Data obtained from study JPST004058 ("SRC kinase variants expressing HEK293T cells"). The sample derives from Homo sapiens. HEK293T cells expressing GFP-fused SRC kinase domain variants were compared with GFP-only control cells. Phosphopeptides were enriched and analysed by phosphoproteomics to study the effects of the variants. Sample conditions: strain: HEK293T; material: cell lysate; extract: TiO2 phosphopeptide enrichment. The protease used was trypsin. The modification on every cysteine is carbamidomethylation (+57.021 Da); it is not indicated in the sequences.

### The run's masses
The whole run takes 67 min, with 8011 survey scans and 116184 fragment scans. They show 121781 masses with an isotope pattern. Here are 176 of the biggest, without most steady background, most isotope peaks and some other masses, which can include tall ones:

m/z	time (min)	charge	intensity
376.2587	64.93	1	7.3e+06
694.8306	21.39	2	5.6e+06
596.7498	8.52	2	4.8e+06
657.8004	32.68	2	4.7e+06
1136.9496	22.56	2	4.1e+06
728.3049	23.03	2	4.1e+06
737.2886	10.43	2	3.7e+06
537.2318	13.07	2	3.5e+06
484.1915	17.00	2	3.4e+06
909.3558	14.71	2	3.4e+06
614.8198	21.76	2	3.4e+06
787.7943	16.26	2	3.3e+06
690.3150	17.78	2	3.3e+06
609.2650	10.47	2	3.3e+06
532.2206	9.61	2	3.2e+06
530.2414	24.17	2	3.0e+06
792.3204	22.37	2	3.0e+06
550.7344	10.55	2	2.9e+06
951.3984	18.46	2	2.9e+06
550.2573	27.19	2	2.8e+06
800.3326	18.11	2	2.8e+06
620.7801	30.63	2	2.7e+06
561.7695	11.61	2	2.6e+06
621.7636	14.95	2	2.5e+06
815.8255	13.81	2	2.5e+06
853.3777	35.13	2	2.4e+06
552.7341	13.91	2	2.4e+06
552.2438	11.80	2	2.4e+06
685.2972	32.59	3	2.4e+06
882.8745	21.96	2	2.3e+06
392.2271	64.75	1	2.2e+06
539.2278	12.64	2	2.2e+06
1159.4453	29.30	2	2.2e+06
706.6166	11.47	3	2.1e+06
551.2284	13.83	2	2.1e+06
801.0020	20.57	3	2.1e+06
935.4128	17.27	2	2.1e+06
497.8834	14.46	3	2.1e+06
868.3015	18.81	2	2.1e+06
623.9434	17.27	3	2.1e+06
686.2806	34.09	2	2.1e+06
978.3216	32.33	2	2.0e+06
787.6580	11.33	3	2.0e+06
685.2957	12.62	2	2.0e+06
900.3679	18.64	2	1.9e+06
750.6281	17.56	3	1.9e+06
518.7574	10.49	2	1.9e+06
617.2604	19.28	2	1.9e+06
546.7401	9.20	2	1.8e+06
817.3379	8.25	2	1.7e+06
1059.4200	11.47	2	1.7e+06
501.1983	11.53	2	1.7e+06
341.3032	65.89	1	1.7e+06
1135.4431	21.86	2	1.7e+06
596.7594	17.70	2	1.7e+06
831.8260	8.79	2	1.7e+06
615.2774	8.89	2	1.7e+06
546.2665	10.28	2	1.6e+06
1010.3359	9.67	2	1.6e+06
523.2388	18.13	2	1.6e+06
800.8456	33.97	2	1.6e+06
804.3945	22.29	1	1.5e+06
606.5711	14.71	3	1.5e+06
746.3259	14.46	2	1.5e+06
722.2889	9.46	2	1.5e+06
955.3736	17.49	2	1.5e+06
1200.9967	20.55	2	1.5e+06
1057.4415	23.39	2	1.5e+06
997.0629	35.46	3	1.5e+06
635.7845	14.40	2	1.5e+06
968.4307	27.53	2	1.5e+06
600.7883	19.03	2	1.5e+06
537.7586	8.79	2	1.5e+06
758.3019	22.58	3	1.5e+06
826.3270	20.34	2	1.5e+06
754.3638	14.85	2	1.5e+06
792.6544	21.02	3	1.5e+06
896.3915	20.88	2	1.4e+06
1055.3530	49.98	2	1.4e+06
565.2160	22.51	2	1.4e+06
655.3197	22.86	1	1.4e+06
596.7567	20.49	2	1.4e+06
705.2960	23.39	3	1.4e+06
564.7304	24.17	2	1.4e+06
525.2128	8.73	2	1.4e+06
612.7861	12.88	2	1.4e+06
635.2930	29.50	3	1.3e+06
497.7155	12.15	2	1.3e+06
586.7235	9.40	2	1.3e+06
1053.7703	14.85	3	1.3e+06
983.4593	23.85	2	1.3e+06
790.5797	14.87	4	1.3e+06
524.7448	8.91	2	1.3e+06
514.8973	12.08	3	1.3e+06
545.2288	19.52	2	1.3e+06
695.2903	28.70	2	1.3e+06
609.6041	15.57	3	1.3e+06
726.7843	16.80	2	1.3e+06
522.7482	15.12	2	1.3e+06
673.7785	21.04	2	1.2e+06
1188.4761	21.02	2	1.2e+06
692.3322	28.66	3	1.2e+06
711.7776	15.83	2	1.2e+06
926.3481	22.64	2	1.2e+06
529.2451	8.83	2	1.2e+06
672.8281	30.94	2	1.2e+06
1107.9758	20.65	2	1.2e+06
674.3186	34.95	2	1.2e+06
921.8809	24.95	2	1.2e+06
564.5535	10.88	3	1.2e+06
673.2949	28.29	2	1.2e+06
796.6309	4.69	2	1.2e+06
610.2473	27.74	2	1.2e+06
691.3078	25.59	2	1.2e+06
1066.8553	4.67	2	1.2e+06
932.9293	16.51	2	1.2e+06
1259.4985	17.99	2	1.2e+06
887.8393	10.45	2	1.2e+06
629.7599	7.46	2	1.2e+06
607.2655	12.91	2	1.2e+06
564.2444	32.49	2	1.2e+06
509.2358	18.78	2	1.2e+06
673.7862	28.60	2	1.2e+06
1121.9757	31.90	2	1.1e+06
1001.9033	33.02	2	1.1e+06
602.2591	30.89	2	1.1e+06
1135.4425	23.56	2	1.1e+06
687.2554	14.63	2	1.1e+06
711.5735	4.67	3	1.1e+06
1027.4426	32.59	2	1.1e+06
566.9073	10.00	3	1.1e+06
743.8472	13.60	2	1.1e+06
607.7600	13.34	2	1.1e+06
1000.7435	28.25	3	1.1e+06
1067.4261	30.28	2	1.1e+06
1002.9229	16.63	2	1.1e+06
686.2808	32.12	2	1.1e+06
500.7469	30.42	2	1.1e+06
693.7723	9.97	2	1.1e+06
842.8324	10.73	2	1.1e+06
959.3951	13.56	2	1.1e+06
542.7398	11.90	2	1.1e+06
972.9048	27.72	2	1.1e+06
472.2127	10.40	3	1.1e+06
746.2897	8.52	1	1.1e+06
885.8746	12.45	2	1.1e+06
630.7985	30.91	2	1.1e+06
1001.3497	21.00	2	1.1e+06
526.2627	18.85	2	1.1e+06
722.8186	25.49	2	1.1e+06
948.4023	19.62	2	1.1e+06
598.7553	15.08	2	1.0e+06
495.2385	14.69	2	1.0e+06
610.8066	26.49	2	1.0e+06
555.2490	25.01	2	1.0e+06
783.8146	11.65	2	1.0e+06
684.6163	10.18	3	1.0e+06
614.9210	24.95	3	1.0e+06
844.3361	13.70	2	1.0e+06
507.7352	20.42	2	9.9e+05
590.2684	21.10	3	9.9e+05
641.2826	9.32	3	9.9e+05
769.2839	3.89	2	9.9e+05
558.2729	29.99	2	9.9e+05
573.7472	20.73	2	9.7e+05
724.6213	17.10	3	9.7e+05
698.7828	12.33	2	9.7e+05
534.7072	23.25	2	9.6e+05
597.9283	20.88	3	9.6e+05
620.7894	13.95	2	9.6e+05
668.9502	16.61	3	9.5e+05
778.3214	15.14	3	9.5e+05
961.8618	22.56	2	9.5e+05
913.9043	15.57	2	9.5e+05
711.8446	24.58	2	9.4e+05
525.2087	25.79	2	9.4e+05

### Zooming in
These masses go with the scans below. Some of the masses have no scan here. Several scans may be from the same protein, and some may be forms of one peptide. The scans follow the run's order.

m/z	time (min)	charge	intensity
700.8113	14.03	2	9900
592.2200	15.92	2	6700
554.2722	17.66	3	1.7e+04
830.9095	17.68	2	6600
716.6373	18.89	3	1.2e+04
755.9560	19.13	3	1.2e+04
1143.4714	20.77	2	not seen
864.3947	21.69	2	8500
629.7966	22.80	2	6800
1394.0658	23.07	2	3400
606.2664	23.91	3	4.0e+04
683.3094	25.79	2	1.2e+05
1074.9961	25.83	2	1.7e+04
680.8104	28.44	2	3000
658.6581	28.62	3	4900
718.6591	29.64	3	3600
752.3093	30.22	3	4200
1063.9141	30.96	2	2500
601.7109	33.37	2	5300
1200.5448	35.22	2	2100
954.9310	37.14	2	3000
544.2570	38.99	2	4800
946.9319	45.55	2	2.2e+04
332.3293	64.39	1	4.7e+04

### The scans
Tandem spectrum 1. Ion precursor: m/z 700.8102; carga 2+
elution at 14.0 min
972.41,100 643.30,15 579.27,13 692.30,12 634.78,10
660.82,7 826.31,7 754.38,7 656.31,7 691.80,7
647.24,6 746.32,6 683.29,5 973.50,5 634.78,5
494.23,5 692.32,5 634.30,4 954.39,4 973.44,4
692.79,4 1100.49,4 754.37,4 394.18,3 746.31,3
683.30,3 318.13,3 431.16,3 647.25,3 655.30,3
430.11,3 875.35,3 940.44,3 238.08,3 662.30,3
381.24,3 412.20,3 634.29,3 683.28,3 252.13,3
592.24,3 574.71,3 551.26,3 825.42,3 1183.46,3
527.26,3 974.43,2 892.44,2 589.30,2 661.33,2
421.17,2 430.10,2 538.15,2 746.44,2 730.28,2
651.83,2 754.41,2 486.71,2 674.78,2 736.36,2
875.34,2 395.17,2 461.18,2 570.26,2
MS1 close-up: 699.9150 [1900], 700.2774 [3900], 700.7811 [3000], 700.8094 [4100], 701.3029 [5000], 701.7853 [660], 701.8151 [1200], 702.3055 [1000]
Ranking:
1) DQGKPEVGEY(+79.97)AK (confidence 99%)
Source protein: Citron Rho-interacting kinase (CIT, O14578)
Identified fragments: 461.18 = y3 +Y(+79.97)AK, 647.24 = y5 +GE, 746.31 = y6 +V, 875.35 = y7 +E, 972.41 = y8 +P, 486.71 = y8^2, 1100.49 = y9 +K, 579.27 = y10^2 +G, 643.30 = y11^2 +Q, 655.30 = b6, 754.37 = b7 +V, 940.44 = b9 +GE, 1183.46 = b10 +Y(+79.97), 592.24 = b10^2, 954.39 = y8-H2O, 570.26 = y10-H2O^2, 634.29 = y11-H2O^2, 634.78 = y11-NH3^2, 736.36 = b7-H2O, 651.83 = p-H3PO4^2, 691.80 = p-H2O^2, 692.30 = p-NH3^2, 430.10 = int(GEY(+79.97))

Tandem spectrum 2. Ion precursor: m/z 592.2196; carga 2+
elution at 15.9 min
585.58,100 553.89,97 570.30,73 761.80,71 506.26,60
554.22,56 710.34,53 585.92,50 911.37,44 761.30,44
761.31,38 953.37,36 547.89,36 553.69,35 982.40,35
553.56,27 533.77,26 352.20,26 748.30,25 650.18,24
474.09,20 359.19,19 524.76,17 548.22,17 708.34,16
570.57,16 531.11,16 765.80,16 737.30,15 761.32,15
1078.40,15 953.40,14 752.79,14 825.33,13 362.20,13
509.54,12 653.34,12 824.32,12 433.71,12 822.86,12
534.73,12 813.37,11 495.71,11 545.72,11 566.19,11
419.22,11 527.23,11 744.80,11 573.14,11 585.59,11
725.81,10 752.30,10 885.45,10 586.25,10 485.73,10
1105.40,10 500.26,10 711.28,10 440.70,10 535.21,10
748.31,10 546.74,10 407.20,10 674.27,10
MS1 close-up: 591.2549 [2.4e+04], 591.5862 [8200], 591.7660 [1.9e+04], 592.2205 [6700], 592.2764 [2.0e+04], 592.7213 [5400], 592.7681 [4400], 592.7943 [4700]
Ranking:
1) DDY(+79.97)GFSGSQK (confidence 90%)
Source protein: Serine/threonine-protein kinase WNK1 (WNK1, Q9H4A3)
Identified fragments: 362.20 = y3 +SQK, 419.22 = y4 +G, 506.26 = y5 +S, 710.34 = y7 +GF, 953.37 = y8 +Y(+79.97), 474.09 = b3 +DDY(+79.97), 531.11 = b4 +G

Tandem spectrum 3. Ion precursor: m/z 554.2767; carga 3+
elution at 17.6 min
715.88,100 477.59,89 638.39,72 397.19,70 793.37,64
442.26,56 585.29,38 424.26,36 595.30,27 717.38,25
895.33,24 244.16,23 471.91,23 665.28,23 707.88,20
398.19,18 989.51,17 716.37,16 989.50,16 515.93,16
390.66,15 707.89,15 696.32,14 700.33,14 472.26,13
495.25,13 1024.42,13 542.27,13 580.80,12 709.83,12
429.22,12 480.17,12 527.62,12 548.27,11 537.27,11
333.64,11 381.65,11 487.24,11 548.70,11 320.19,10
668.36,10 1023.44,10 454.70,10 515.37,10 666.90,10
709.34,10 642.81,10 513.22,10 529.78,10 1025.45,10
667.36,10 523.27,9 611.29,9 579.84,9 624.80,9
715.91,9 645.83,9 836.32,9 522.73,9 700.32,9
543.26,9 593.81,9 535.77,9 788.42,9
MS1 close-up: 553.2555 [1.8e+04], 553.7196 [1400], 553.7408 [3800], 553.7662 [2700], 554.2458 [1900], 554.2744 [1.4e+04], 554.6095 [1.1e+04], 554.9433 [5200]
Ranking:
1) DDPY(+79.97)RPAKPVPTPK (confidence 90%)
Source protein: Serine/threonine-protein kinase RIO3 (RIOK3, O14730)
Identified fragments: 244.16 = y2 +PK, 442.26 = y4 +PT, 638.39 = y6 +PV, 667.36 = y11^2, 715.88 = y12^2 +P, 477.59 = y12^3, 515.93 = y13^3 +D, 895.33 = b7, 1023.44 = b8 +K, 709.34 = b12^2, 424.26 = y4-H2O, 700.33 = b12-H2O^2, 548.27 = p-H2O^3, 665.28 = int(PY(+79.97)RPA), 793.37 = int(PY(+79.97)RPAK), 709.83 = b12^2 isotope

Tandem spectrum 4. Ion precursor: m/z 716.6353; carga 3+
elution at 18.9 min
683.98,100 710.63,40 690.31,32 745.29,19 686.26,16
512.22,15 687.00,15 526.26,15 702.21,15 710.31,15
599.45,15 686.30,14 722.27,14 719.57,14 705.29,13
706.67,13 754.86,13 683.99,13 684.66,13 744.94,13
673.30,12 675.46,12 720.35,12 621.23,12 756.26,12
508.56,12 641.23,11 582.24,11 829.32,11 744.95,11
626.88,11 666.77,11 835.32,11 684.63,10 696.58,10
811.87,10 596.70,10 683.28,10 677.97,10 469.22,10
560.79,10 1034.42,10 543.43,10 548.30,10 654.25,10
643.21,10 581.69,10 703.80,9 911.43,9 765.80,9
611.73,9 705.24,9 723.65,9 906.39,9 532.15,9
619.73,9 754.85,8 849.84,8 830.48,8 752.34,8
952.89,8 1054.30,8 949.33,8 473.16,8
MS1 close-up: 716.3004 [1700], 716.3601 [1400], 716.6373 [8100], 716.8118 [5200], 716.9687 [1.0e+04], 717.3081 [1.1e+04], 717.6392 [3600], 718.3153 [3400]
Ranking:
1) RSS(+79.97)DDCHDHQTTPSLGVR (confidence 25%)
2) RS(+79.97)SDDCHDHQTTPSLGVR (confidence 25%)
3) RSSDDCHDHQTT(+79.97)PSLGVR (confidence 5%)
Same sequence; the site is what is uncertain.
Source protein: Protein FAM135A (FAM135A, Q9P2D6), if the peptide is right
Identified fragments for the leading candidate: 830.48 = y8, 548.30 = y10^2 +HQ, 811.87 = y14^2, 952.89 = y16^2 +S(+79.97)D, 683.98 = p-H3PO4^3, 710.63 = p-H2O^3

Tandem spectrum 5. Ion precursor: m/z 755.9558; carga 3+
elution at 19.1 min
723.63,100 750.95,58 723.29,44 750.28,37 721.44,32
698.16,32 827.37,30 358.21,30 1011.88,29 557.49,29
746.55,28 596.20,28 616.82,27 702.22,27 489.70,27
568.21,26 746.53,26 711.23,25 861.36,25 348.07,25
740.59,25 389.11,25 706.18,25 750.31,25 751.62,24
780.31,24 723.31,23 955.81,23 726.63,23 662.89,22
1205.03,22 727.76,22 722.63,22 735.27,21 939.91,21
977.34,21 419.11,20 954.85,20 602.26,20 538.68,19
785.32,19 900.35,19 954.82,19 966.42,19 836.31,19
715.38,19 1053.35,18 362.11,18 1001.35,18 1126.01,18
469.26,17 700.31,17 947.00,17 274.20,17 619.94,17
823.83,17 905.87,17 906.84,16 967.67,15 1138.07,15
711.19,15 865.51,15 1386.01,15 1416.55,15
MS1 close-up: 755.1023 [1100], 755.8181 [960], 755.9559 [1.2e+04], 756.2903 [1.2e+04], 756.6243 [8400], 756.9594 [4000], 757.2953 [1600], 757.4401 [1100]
Ranking:
1) HKRS(+79.97)Y(+79.97)EDDDDMDLQPNK (confidence 90%)
Source protein: Mini-chromosome maintenance complex-binding protein (MCMBP, Q9BTE3)
Identified fragments: 358.21 = y3 +PNK, 538.68 = b7^2, 596.20 = b8^2 +D, 711.23 = b10^2 +DD, 954.82 = b14^2, 1416.55 = y12-H2O, 489.70 = b7-H3PO4^2, 702.22 = b10-H2O^2, 727.76 = b11-H3PO4^2, 723.29 = p-H3PO4^3, 750.28 = p-NH3^3, 723.63 = p-H3PO4^3 isotope

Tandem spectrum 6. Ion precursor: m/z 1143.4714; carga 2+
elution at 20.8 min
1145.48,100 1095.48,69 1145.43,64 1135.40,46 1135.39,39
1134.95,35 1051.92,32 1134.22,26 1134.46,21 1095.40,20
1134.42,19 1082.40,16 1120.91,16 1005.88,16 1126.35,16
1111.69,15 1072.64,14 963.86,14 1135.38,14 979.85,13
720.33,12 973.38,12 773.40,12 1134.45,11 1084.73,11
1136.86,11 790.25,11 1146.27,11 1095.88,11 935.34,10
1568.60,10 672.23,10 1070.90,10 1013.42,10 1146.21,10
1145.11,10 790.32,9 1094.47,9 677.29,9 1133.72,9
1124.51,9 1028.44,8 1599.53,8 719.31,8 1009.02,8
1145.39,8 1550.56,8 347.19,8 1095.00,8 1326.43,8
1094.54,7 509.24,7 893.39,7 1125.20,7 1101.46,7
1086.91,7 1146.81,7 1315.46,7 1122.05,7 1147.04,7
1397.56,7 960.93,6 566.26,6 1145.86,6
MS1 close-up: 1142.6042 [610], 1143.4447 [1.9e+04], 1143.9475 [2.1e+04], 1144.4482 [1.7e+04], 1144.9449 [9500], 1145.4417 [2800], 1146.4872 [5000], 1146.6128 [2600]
Ranking:
1) SPMSTNSSVHT(+79.97)GSDVEQDAEK (confidence 70%)
2) SPMSTNSSVHTGS(+79.97)DVEQDAEK (confidence 15%)
Same sequence; the site is what is uncertain.
Source protein: MYND-type zinc finger-containing chromatin reader ZMYND8 (ZMYND8, Q9ULU4)
Identified fragments for the leading candidate: 347.19 = y3 +AEK, 719.31 = y6 +EQD, 1028.44 = b10, 1005.88 = b19^2, 893.39 = y17-H3PO4^2, 1550.56 = b15-NH3, 1094.47 = p-H3PO4^2, 1134.46 = p-H2O^2, 1134.95 = p-NH3^2

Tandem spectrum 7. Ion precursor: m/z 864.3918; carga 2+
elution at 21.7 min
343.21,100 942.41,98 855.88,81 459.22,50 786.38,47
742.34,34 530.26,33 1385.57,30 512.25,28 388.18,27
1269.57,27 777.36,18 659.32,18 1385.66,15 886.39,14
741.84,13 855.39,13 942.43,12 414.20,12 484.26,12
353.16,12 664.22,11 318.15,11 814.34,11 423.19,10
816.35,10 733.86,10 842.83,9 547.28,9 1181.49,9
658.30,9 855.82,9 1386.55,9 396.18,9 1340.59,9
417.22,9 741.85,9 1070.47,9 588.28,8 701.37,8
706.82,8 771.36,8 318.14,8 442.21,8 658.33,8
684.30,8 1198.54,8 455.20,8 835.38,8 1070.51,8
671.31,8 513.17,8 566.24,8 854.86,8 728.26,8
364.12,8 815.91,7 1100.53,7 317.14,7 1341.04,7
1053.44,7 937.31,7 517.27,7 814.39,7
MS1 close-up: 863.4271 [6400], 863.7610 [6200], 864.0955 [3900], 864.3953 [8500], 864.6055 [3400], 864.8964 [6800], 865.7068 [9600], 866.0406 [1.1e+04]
Ranking:
1) SSAAAAAQQGGY(+79.97)EIPAR (confidence 99%)
Source protein: Isoform N of Kinesin light chain 1 (KLC1, Q07866-6) (or a close relative)
Identified fragments: 343.21 = y3 +PAR, 942.41 = y8, 1070.47 = y9 +Q, 1198.54 = y10 +Q, 1269.57 = y11 +A, 1340.59 = y12 +A, 741.84 = y14^2 +AA, 777.36 = y15^2 +A, 317.14 = b4, 388.18 = b5 +A, 459.22 = b6 +A, 530.26 = b7 +A, 786.38 = b9 +QQ, 1385.57 = b14, 1053.44 = y9-NH3, 1181.49 = y10-NH3, 512.25 = b7-H2O, 855.39 = p-H2O^2, 855.88 = p-NH3^2

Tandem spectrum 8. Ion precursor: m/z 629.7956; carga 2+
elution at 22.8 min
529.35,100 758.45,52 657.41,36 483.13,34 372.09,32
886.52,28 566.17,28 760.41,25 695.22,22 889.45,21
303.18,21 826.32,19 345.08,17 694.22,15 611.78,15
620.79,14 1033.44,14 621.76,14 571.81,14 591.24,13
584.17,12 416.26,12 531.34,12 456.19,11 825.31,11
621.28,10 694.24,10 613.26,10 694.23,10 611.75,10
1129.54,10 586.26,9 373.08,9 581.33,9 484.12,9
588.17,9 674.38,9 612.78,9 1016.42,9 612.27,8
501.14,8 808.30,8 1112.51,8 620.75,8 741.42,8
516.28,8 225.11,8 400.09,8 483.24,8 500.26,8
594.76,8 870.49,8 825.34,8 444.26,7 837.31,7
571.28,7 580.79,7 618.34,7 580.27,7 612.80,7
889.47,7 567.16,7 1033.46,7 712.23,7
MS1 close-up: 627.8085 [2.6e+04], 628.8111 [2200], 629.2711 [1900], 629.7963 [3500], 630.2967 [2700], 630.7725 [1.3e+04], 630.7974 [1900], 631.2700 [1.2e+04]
Ranking:
1) EY(+79.97)QTQLIQR (confidence 99%)
Source protein: Cytoplasmic dynein 1 heavy chain 1 (DYNC1H1, Q14204)
Identified fragments: 303.18 = y2 +QR, 416.26 = y3 +I, 529.35 = y4 +L, 657.41 = y5 +Q, 758.45 = y6 +T, 886.52 = y7 +Q, 1129.54 = y8 +Y(+79.97), 373.08 = b2 +EY(+79.97), 501.14 = b3 +Q, 741.42 = y6-NH3, 1112.51 = y8-NH3, 483.13 = b3-H2O, 584.17 = b4-H2O, 712.23 = b5-H2O, 825.31 = b6-H2O, 345.08 = a2, 620.79 = p-H2O^2, 621.28 = p-NH3^2, 372.09 = int(Y(+79.97)Q)

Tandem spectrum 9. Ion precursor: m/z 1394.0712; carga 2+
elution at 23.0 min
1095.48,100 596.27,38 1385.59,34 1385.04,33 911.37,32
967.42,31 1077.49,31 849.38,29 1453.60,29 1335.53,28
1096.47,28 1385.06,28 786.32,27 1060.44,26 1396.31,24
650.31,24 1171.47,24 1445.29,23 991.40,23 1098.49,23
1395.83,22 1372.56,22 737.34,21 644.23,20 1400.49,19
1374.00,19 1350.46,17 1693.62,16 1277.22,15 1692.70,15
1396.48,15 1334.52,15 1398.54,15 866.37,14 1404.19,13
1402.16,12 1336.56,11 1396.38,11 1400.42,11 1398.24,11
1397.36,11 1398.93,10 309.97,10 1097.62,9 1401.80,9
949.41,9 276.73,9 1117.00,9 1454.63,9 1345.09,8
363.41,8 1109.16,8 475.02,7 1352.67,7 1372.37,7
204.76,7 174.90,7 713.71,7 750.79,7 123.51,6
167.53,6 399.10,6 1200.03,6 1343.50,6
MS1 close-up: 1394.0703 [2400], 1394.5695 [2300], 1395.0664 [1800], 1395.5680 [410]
Ranking:
1) SSSSVTTSETQPCTPSSSDY(+79.97)SDLQR (confidence 35%)
2) SSSSVTTSETQPCTPSSSDYS(+79.97)DLQR (confidence 30%)
3) SSSSVTTSETQPCTPSSS(+79.97)DYSDLQR (confidence 15%)
4) SSSSVTTSETQPCTPSS(+79.97)SDYSDLQR (confidence 10%)
Same sequence; the site is what is uncertain.
Source protein: Vasodilator-stimulated phosphoprotein (VASP, P50552)
Identified fragments for the leading candidate: 1334.52 = y11, 650.31 = b7, 737.34 = b8 +S, 866.37 = b9 +E, 967.42 = b10 +T, 1095.48 = b11 +Q, 1453.60 = b14 +PCT, 1060.44 = y18-H2O^2, 949.41 = b10-H2O, 1335.53 = b13-NH3, 1345.09 = p-H3PO4^2, 1385.06 = p-H2O^2

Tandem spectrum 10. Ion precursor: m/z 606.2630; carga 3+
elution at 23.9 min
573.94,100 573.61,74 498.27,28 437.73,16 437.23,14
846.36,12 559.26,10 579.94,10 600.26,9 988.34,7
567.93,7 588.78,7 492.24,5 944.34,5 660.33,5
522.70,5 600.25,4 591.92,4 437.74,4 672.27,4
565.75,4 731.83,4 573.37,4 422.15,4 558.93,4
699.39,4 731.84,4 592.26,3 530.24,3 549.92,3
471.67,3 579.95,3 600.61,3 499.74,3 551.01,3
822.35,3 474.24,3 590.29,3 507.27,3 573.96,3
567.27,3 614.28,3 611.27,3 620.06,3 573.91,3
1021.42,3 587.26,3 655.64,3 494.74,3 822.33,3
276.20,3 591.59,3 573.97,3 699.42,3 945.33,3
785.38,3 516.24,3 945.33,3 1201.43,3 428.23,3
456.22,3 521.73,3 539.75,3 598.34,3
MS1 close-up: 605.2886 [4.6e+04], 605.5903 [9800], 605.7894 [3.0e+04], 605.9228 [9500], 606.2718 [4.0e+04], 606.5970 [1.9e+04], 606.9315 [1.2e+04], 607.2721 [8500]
Ranking:
1) TRTDS(+79.97)TSDGRPAWMR (confidence 65%)
2) TRT(+79.97)DSTSDGRPAWMR (confidence 10%)
3) T(+79.97)RTDSTSDGRPAWMR (confidence 10%)
Same sequence; the site is what is uncertain.
Source protein: Cytoplasmic dynein 1 heavy chain 1 (DYNC1H1, Q14204)
Identified fragments for the leading candidate: 492.24 = y3 +WMR, 660.33 = y5 +PA, 437.23 = y7^2 +GR, 494.74 = y8^2 +D, 588.78 = y10^2 +TS, 672.27 = y11^2 +S(+79.97), 944.34 = b8, 456.22 = b4-H2O, 846.36 = b8-H3PO4, 530.24 = b10-H3PO4^2, 614.28 = b12-H3PO4^2, 573.61 = p-H3PO4^3, 600.26 = p-H2O^3, 573.94 = p-H3PO4^3 isotope

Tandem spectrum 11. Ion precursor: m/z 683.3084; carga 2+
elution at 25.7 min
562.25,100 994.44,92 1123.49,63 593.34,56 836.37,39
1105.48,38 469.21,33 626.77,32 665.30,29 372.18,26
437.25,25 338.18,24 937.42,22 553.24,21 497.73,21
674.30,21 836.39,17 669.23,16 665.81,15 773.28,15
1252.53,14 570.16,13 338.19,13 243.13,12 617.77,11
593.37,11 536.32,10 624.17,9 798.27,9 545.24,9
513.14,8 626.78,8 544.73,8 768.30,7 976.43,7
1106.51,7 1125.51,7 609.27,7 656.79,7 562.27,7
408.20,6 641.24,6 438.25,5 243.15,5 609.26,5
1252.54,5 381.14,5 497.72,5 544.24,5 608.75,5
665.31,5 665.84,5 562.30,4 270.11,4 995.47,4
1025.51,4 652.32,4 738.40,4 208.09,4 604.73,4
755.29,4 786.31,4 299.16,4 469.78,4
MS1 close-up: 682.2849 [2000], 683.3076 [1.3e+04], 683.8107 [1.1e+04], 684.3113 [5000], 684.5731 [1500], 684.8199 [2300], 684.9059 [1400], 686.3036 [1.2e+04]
Ranking:
1) IEEGTY(+79.97)GVVYR (confidence 99%)
Source protein: Cyclin-dependent kinase 11A (CDK11A, Q9UQ88) (or a close relative)
Identified fragments: 338.18 = y2 +YR, 437.25 = y3 +V, 536.32 = y4 +V, 593.34 = y5 +G, 836.37 = y6 +Y(+79.97), 937.42 = y7 +T, 469.21 = y7^2, 994.44 = y8 +G, 497.73 = y8^2, 1123.49 = y9 +E, 562.25 = y9^2, 1252.53 = y10 +E, 626.77 = y10^2, 372.18 = b3 +IEE, 773.28 = b6 +GTY(+79.97), 976.43 = y8-H2O, 1105.48 = y9-H2O, 553.24 = y9-H2O^2, 617.77 = y10-H2O^2, 674.30 = p-H2O^2

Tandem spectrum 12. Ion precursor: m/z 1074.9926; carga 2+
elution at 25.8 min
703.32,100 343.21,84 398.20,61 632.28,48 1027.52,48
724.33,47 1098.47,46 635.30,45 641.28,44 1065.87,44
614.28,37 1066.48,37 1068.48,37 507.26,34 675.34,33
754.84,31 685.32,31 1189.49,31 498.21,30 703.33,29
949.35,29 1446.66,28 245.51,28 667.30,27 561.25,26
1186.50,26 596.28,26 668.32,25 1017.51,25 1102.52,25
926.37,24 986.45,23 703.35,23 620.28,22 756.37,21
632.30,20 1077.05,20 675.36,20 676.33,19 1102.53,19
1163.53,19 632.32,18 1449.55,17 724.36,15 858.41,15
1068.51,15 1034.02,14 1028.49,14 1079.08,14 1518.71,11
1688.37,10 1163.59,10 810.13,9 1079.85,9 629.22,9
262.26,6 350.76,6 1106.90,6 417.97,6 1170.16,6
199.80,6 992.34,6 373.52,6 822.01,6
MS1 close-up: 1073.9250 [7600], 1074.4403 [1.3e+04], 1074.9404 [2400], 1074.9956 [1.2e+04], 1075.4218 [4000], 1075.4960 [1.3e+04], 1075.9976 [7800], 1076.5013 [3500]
Ranking:
1) EASTTAAAPGEETS(+79.97)PVQVPAR (confidence 80%)
2) EASTTAAAPGEET(+79.97)SPVQVPAR (confidence 10%)
Same sequence; the site is what is uncertain.
Source protein: snRNA-activating protein complex subunit 4 (SNAPC4, Q5SXM2)
Identified fragments for the leading candidate: 343.21 = y3 +PAR, 1163.53 = y10, 1446.66 = y13 +PGE, 561.25 = b6, 632.28 = b7 +A, 703.33 = b8 +A, 986.45 = b11 +PGE, 614.28 = b7-H2O, 685.32 = b8-H2O, 1066.48 = p-NH3^2

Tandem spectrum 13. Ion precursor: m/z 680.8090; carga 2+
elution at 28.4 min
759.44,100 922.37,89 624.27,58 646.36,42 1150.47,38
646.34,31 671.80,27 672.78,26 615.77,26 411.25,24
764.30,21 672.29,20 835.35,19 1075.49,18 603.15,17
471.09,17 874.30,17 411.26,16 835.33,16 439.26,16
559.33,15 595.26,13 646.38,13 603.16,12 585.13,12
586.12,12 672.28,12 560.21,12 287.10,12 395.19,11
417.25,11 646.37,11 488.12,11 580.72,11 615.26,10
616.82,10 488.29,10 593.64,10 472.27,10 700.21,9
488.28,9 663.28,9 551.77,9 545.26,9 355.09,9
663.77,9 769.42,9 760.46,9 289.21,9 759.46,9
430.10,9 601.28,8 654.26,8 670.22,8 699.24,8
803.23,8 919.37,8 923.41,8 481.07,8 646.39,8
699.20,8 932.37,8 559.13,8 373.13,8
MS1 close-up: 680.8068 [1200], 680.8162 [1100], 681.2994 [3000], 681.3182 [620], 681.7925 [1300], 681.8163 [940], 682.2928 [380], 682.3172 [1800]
Ranking:
1) LPDISATY(+79.97)ASSR (confidence 90%)
Source protein: Protein FAM135A (FAM135A, Q9P2D6)
Identified fragments: 764.30 = y6, 835.33 = y7 +A, 922.37 = y8 +S, 1150.47 = y10 +DI, 624.27 = y11^2 +P, 439.26 = b4, 615.26 = y11-H2O^2, 615.77 = y11-NH3^2, 411.26 = a4, 671.80 = p-H2O^2, 672.29 = p-NH3^2

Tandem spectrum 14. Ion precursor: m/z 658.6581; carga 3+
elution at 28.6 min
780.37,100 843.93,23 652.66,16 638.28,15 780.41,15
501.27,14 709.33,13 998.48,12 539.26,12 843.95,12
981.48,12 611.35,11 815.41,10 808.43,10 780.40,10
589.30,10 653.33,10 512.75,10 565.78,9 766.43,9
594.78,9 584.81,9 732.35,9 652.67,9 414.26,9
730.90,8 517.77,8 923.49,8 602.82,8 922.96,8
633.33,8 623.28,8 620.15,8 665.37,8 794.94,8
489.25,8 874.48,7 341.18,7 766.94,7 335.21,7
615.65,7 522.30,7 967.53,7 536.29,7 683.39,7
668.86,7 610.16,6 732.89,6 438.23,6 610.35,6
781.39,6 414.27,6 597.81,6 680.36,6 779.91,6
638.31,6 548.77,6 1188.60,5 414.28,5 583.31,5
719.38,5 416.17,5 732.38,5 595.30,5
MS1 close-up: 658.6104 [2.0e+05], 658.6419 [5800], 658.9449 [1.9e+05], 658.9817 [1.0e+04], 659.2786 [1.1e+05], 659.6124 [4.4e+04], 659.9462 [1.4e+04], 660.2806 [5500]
Ranking:
1) EGTGALEKPDPVAAGS(+79.97)PGLK (confidence 99%)
Source protein: Zinc finger protein 764 (ZNF764, Q96H86) (or a close relative)
Identified fragments: 414.27 = y4, 638.28 = y6 +GS(+79.97), 709.33 = y7 +A, 780.37 = y8 +A, 594.78 = y12^2, 779.91 = y15^2 +LEK, 815.41 = y16^2 +A, 843.93 = y17^2 +G, 922.96 = y19^2 +GT, 615.65 = y19^3, 416.17 = b5, 998.48 = b10, 597.81 = b12^2 +PV, 633.33 = b13^2 +A, 611.35 = y7-H3PO4, 730.90 = y15-H3PO4^2, 766.43 = y16-H3PO4^2, 794.94 = y17-H3PO4^2, 539.26 = b11-H2O^2, 780.40 = b17-H3PO4^2, 652.66 = p-H2O^3

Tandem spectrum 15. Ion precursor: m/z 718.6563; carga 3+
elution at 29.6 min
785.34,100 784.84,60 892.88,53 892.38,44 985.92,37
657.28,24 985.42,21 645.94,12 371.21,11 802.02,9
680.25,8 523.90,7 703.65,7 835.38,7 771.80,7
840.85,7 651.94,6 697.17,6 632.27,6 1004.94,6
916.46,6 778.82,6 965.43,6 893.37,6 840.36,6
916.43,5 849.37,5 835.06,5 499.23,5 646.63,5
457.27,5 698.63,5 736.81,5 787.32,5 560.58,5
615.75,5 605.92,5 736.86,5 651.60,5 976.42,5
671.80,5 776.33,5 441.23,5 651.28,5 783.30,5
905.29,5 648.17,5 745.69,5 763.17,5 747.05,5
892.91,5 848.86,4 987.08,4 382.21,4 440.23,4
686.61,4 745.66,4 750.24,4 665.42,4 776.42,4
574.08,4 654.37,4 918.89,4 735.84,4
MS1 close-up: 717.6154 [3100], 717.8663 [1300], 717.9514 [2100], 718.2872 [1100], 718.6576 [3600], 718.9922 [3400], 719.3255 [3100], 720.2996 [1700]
Ranking:
1) AIWSQPELAY(+79.97)EEHHAHR (confidence 90%)
Source protein: Xaa-Arg dipeptidase (PM20D2, Q8IYS1)
Identified fragments: 671.80 = y10^2, 784.84 = y12^2 +PE, 848.86 = y13^2 +Q, 892.38 = y14^2 +S, 985.42 = y15^2 +W, 657.28 = y15^3, 371.21 = b3 +AIW, 776.33 = y12-NH3^2, 840.36 = y13-NH3^2, 976.42 = y15-H2O^2, 440.23 = b4-H2O, 499.23 = int(WSQP), 783.30 = int(PELAY(+79.97)E), 785.34 = y12^2 isotope, 849.37 = y13^2 isotope, 892.88 = y14^2 isotope, 985.92 = y15^2 isotope

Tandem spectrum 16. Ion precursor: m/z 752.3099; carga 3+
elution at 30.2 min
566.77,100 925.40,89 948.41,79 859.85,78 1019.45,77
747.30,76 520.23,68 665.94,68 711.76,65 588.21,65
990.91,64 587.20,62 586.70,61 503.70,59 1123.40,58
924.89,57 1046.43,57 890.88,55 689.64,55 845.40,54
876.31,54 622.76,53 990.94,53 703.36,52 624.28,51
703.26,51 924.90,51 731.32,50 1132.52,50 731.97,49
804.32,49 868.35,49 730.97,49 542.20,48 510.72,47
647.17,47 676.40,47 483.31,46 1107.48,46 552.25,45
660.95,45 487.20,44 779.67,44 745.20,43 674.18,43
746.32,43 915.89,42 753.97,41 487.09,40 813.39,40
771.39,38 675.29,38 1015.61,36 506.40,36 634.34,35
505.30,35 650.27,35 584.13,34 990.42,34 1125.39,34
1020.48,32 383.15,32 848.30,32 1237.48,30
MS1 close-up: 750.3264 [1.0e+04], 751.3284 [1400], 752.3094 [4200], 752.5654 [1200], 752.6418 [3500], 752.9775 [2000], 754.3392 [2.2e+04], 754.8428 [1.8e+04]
Ranking:
1) M(+15.99)QMLEDEDDLAY(+79.97)AETEKK (confidence 90%)
2) MQM(+15.99)LEDEDDLAY(+79.97)AETEKK (confidence 10%)
Same sequence; the site is what is uncertain.
Source protein: Cytoplasmic dynein 1 heavy chain 1 (DYNC1H1, Q14204)
Identified fragments for the leading candidate: 505.30 = y4, 634.34 = y5 +E, 948.41 = y7 +Y(+79.97)A, 1019.45 = y8 +A, 1132.52 = y9 +L, 566.77 = y9^2, 624.28 = y10^2 +D, 746.32 = y12^2 +ED, 868.35 = y14^2 +ED, 924.90 = y15^2 +L, 990.42 = y16^2 +M, 520.23 = b4, 1123.40 = b9, 859.85 = y14-NH3^2, 915.89 = y15-H2O^2, 876.31 = b7-NH3, 730.97 = p-CH4SO^3, 925.40 = y15^2 isotope

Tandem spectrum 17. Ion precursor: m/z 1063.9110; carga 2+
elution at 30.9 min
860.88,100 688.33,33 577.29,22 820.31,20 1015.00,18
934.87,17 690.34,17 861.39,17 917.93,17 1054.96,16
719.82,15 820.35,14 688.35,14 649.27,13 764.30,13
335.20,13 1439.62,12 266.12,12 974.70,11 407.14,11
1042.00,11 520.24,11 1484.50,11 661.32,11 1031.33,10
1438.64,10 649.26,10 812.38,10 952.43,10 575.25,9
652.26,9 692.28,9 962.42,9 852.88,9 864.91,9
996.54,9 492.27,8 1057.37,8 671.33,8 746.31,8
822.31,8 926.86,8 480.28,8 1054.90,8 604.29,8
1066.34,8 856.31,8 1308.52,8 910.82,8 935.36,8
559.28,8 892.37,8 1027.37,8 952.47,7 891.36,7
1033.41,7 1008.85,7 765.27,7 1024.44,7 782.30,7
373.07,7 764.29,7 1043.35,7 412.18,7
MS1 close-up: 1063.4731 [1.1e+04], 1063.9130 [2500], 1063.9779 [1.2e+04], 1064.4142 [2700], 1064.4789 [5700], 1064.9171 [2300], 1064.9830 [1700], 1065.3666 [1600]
Ranking:
1) MQM(+15.99)LEDEDDLAY(+79.97)AETEK (confidence 55%)
2) M(+15.99)QMLEDEDDLAY(+79.97)AETEK (confidence 35%)
Same sequence; the site is what is uncertain.
Source protein: Cytoplasmic dynein 1 heavy chain 1 (DYNC1H1, Q14204)
Identified fragments for the leading candidate: 577.29 = y5, 820.31 = y6 +Y(+79.97), 891.36 = y7 +A, 407.14 = b3 +MQM(+15.99), 649.27 = b5 +LE, 764.29 = b6 +D, 1054.90 = p-H2O^2

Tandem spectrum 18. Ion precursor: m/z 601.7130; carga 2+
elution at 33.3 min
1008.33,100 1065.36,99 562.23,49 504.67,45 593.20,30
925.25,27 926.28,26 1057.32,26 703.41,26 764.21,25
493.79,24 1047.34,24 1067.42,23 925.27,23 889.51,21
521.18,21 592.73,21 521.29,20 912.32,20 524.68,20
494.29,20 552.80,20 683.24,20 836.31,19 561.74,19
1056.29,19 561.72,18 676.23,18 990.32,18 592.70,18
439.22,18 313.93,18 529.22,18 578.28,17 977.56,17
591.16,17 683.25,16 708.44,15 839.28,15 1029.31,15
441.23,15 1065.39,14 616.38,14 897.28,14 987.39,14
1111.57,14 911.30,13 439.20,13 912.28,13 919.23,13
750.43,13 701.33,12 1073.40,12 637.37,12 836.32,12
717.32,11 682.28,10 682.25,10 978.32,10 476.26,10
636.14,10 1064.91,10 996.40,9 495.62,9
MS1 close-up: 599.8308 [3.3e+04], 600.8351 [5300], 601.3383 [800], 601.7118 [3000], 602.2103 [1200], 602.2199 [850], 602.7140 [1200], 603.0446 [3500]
Ranking:
1) HGPFY(+79.97)Y(+79.97)MK (confidence 99%)
Source protein: MYND-type zinc finger-containing chromatin reader ZMYND8 (ZMYND8, Q9ULU4)
Identified fragments: 521.18 = y3 +Y(+79.97)MK, 764.21 = y4 +Y(+79.97), 1008.33 = y6 +PF, 504.67 = y6^2, 1065.36 = y7 +G, 439.20 = b4, 682.25 = b5 +Y(+79.97), 925.27 = b6 +Y(+79.97), 1056.29 = b7 +M, 524.68 = y7-NH3^2, 592.70 = p-H2O^2, 593.20 = p-NH3^2, 926.28 = b6 isotope

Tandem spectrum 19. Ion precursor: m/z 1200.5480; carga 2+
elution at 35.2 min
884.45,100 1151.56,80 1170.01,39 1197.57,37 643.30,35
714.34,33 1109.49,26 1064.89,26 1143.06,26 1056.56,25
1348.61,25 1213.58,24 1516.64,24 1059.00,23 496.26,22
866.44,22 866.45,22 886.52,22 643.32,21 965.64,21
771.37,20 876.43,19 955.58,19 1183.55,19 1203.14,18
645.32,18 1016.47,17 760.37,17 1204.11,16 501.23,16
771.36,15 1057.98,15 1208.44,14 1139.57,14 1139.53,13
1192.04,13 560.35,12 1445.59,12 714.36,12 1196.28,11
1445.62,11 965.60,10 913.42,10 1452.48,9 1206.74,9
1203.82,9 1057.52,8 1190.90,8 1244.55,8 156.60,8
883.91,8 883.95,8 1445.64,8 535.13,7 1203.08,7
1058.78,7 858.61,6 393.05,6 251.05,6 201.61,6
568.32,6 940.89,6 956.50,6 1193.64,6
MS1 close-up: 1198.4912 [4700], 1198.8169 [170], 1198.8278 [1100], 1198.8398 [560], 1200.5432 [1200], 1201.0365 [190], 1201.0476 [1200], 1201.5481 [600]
Ranking:
1) AAAASAAEAGIATTGT(+79.97)EDSDDALLK (confidence 40%)
2) AAAASAAEAGIAT(+79.97)TGTEDSDDALLK (confidence 20%)
3) AAAASAAEAGIATT(+79.97)GTEDSDDALLK (confidence 20%)
4) AAAASAAEAGIATTGTEDS(+79.97)DDALLK (confidence 5%)
Same sequence; the site is what is uncertain.
Source protein: 26S proteasome non-ATPase regulatory subunit 4 (PSMD4, P55036) (or a close relative)
Identified fragments for the leading candidate: 876.43 = y8, 1445.59 = y13, 1516.64 = y14 +A, 643.30 = b8, 714.34 = b9 +A, 771.36 = b10 +G, 884.45 = b11 +I, 496.26 = b7-H2O, 866.44 = b11-H2O, 1139.57 = b14-H2O, 1151.56 = p-H3PO4^2, 1192.04 = p-NH3^2

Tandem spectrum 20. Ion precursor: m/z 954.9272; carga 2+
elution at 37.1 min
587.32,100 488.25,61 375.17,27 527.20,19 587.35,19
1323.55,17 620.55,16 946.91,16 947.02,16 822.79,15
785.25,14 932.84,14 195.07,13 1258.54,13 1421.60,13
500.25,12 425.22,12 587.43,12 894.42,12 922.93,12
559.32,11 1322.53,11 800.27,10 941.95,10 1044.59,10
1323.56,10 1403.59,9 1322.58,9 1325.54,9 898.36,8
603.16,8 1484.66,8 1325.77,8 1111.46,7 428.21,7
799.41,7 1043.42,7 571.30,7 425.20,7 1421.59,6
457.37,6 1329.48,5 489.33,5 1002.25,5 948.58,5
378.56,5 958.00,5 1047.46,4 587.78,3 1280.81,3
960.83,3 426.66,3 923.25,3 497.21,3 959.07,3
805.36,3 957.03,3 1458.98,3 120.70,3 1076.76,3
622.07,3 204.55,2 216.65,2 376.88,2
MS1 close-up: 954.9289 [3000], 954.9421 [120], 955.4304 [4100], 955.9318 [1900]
Ranking:
1) PNYIVPDY(+79.97)M(+15.99)PVVYDK (confidence 35%)
Source protein: Cytoplasmic dynein 1 heavy chain 1 (DYNC1H1, Q14204), if the peptide is right
Identified fragments: 425.20 = y3 +YDK, 1322.53 = y10, 1421.60 = y11 +V, 375.17 = b3 +PNY, 488.25 = b4 +I, 587.32 = b5 +V, 799.41 = b7 +PD, 1484.66 = b12, 425.22 = y7-H2O^2, 1258.54 = y10-CH4SO, 1403.59 = y11-H2O, 195.07 = b2-NH3, 922.93 = p-CH4SO^2, 603.16 = int(PDY(+79.97)M(+15.99)), 1323.55 = y10 isotope

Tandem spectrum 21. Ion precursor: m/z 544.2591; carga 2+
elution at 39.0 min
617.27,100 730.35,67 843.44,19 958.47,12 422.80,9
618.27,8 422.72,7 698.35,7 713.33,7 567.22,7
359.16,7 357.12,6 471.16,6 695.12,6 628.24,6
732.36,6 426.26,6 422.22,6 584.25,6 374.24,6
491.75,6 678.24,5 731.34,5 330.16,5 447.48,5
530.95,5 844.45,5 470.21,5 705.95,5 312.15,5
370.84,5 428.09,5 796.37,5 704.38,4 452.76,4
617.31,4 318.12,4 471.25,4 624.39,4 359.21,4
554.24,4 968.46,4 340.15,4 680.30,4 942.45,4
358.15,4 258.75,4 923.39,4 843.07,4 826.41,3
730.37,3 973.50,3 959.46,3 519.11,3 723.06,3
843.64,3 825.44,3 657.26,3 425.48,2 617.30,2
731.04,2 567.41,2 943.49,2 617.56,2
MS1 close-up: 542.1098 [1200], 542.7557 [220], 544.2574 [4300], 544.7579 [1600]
Ranking:
1) EDLLY(+79.97)NLK (confidence 99%)
Source protein: Asparagine synthetase domain-containing protein 1 (ASNSD1, Q9NWL6)
Identified fragments: 374.24 = y3 +NLK, 617.27 = y4 +Y(+79.97), 730.35 = y5 +L, 843.44 = y6 +L, 422.22 = y6^2, 958.47 = y7 +D, 358.15 = b3 +EDL, 471.25 = b4 +L, 713.33 = y5-NH3, 826.41 = y6-NH3, 340.15 = b3-H2O, 923.39 = b7-H2O, 330.16 = a3, 471.16 = int(LY(+79.97)N), 584.25 = int(LLY(+79.97)N)

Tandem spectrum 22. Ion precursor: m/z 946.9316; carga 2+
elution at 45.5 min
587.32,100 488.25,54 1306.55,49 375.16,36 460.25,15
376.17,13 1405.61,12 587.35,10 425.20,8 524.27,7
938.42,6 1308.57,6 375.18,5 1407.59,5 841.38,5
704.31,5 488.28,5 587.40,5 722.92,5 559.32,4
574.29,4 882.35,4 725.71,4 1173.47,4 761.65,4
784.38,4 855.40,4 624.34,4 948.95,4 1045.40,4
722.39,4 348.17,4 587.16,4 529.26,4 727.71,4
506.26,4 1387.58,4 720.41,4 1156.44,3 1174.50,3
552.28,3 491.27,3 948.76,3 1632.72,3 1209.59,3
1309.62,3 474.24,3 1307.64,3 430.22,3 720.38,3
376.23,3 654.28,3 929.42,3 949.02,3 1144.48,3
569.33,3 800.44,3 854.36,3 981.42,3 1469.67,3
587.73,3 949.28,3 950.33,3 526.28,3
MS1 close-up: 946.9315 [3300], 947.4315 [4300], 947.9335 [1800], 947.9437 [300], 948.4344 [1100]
Ranking:
1) PNYIVPDY(+79.97)MPVVYDK (confidence 99%)
Source protein: Cytoplasmic dynein 1 heavy chain 1 (DYNC1H1, Q14204)
Identified fragments: 425.20 = y3 +YDK, 524.27 = y4 +V, 720.38 = y6 +PV, 1306.55 = y10, 1405.61 = y11 +V, 841.38 = y13^2 +YI, 375.16 = b3 +PNY, 488.25 = b4 +I, 587.32 = b5 +V, 1173.47 = b9, 506.26 = y4-H2O, 1387.58 = y11-H2O, 1156.44 = b9-NH3, 460.25 = a4, 559.32 = a5, 938.42 = p-NH3^2, 574.29 = int(PVVYD)

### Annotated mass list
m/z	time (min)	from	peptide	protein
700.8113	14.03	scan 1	DQGKPEVGEY(+79.97)AK	CIT
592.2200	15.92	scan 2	DDY(+79.97)GFSGSQK	WNK1
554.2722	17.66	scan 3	DDPY(+79.97)RPAKPVPTPK	RIOK3
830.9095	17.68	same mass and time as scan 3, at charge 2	DDPY(+79.97)RPAKPVPTPK	RIOK3
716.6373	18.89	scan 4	RSS(+79.97)DDCHDHQTTPSLGVR (only a guess)	FAM135A, if the peptide is right
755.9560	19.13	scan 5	HKRS(+79.97)Y(+79.97)EDDDDMDLQPNK	MCMBP
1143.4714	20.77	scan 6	SPMSTNSSVHT(+79.97)GSDVEQDAEK (site uncertain)	ZMYND8
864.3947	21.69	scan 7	SSAAAAAQQGGY(+79.97)EIPAR	KLC1 (or a close relative)
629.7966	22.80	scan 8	EY(+79.97)QTQLIQR	DYNC1H1
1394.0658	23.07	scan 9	SSSSVTTSETQPCTPSSSDY(+79.97)SDLQR (site uncertain)	VASP
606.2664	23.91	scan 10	TRTDS(+79.97)TSDGRPAWMR (site uncertain)	DYNC1H1
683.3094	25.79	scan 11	IEEGTY(+79.97)GVVYR	CDK11A (or a close relative)
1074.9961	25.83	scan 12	EASTTAAAPGEETS(+79.97)PVQVPAR (site uncertain)	SNAPC4
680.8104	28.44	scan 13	LPDISATY(+79.97)ASSR	FAM135A
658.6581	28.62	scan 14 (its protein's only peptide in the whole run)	EGTGALEKPDPVAAGS(+79.97)PGLK	ZNF764 (or a close relative) (rests on one peptide)
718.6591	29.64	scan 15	AIWSQPELAY(+79.97)EEHHAHR	PM20D2
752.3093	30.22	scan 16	M(+15.99)QMLEDEDDLAY(+79.97)AETEKK (site uncertain)	DYNC1H1
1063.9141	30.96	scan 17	MQM(+15.99)LEDEDDLAY(+79.97)AETEK (site uncertain)	DYNC1H1
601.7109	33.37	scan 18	HGPFY(+79.97)Y(+79.97)MK	ZMYND8
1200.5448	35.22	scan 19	AAAASAAEAGIATTGT(+79.97)EDSDDALLK (site uncertain)	PSMD4 (or a close relative)
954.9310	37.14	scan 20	PNYIVPDY(+79.97)M(+15.99)PVVYDK (only a guess)	DYNC1H1, if the peptide is right
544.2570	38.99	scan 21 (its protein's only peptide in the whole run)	EDLLY(+79.97)NLK	ASNSD1 (rests on one peptide)
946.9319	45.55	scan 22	PNYIVPDY(+79.97)MPVVYDK	DYNC1H1
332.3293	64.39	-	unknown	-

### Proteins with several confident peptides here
- Scans 6 and 18: 2 peptides of MYND-type zinc finger-containing chromatin reader ZMYND8 (ZMYND8, Q9ULU4). These scans cover residues 63-70 and 432-452 of its 1186 residues.
- Scans 8, 10, 16, 17 and 22: 5 peptides of Cytoplasmic dynein 1 heavy chain 1 (DYNC1H1, Q14204). These scans cover residues 603-611, 3118-3132 and 4346-4378 of its 4646 residues. Scan 20 may belong here too.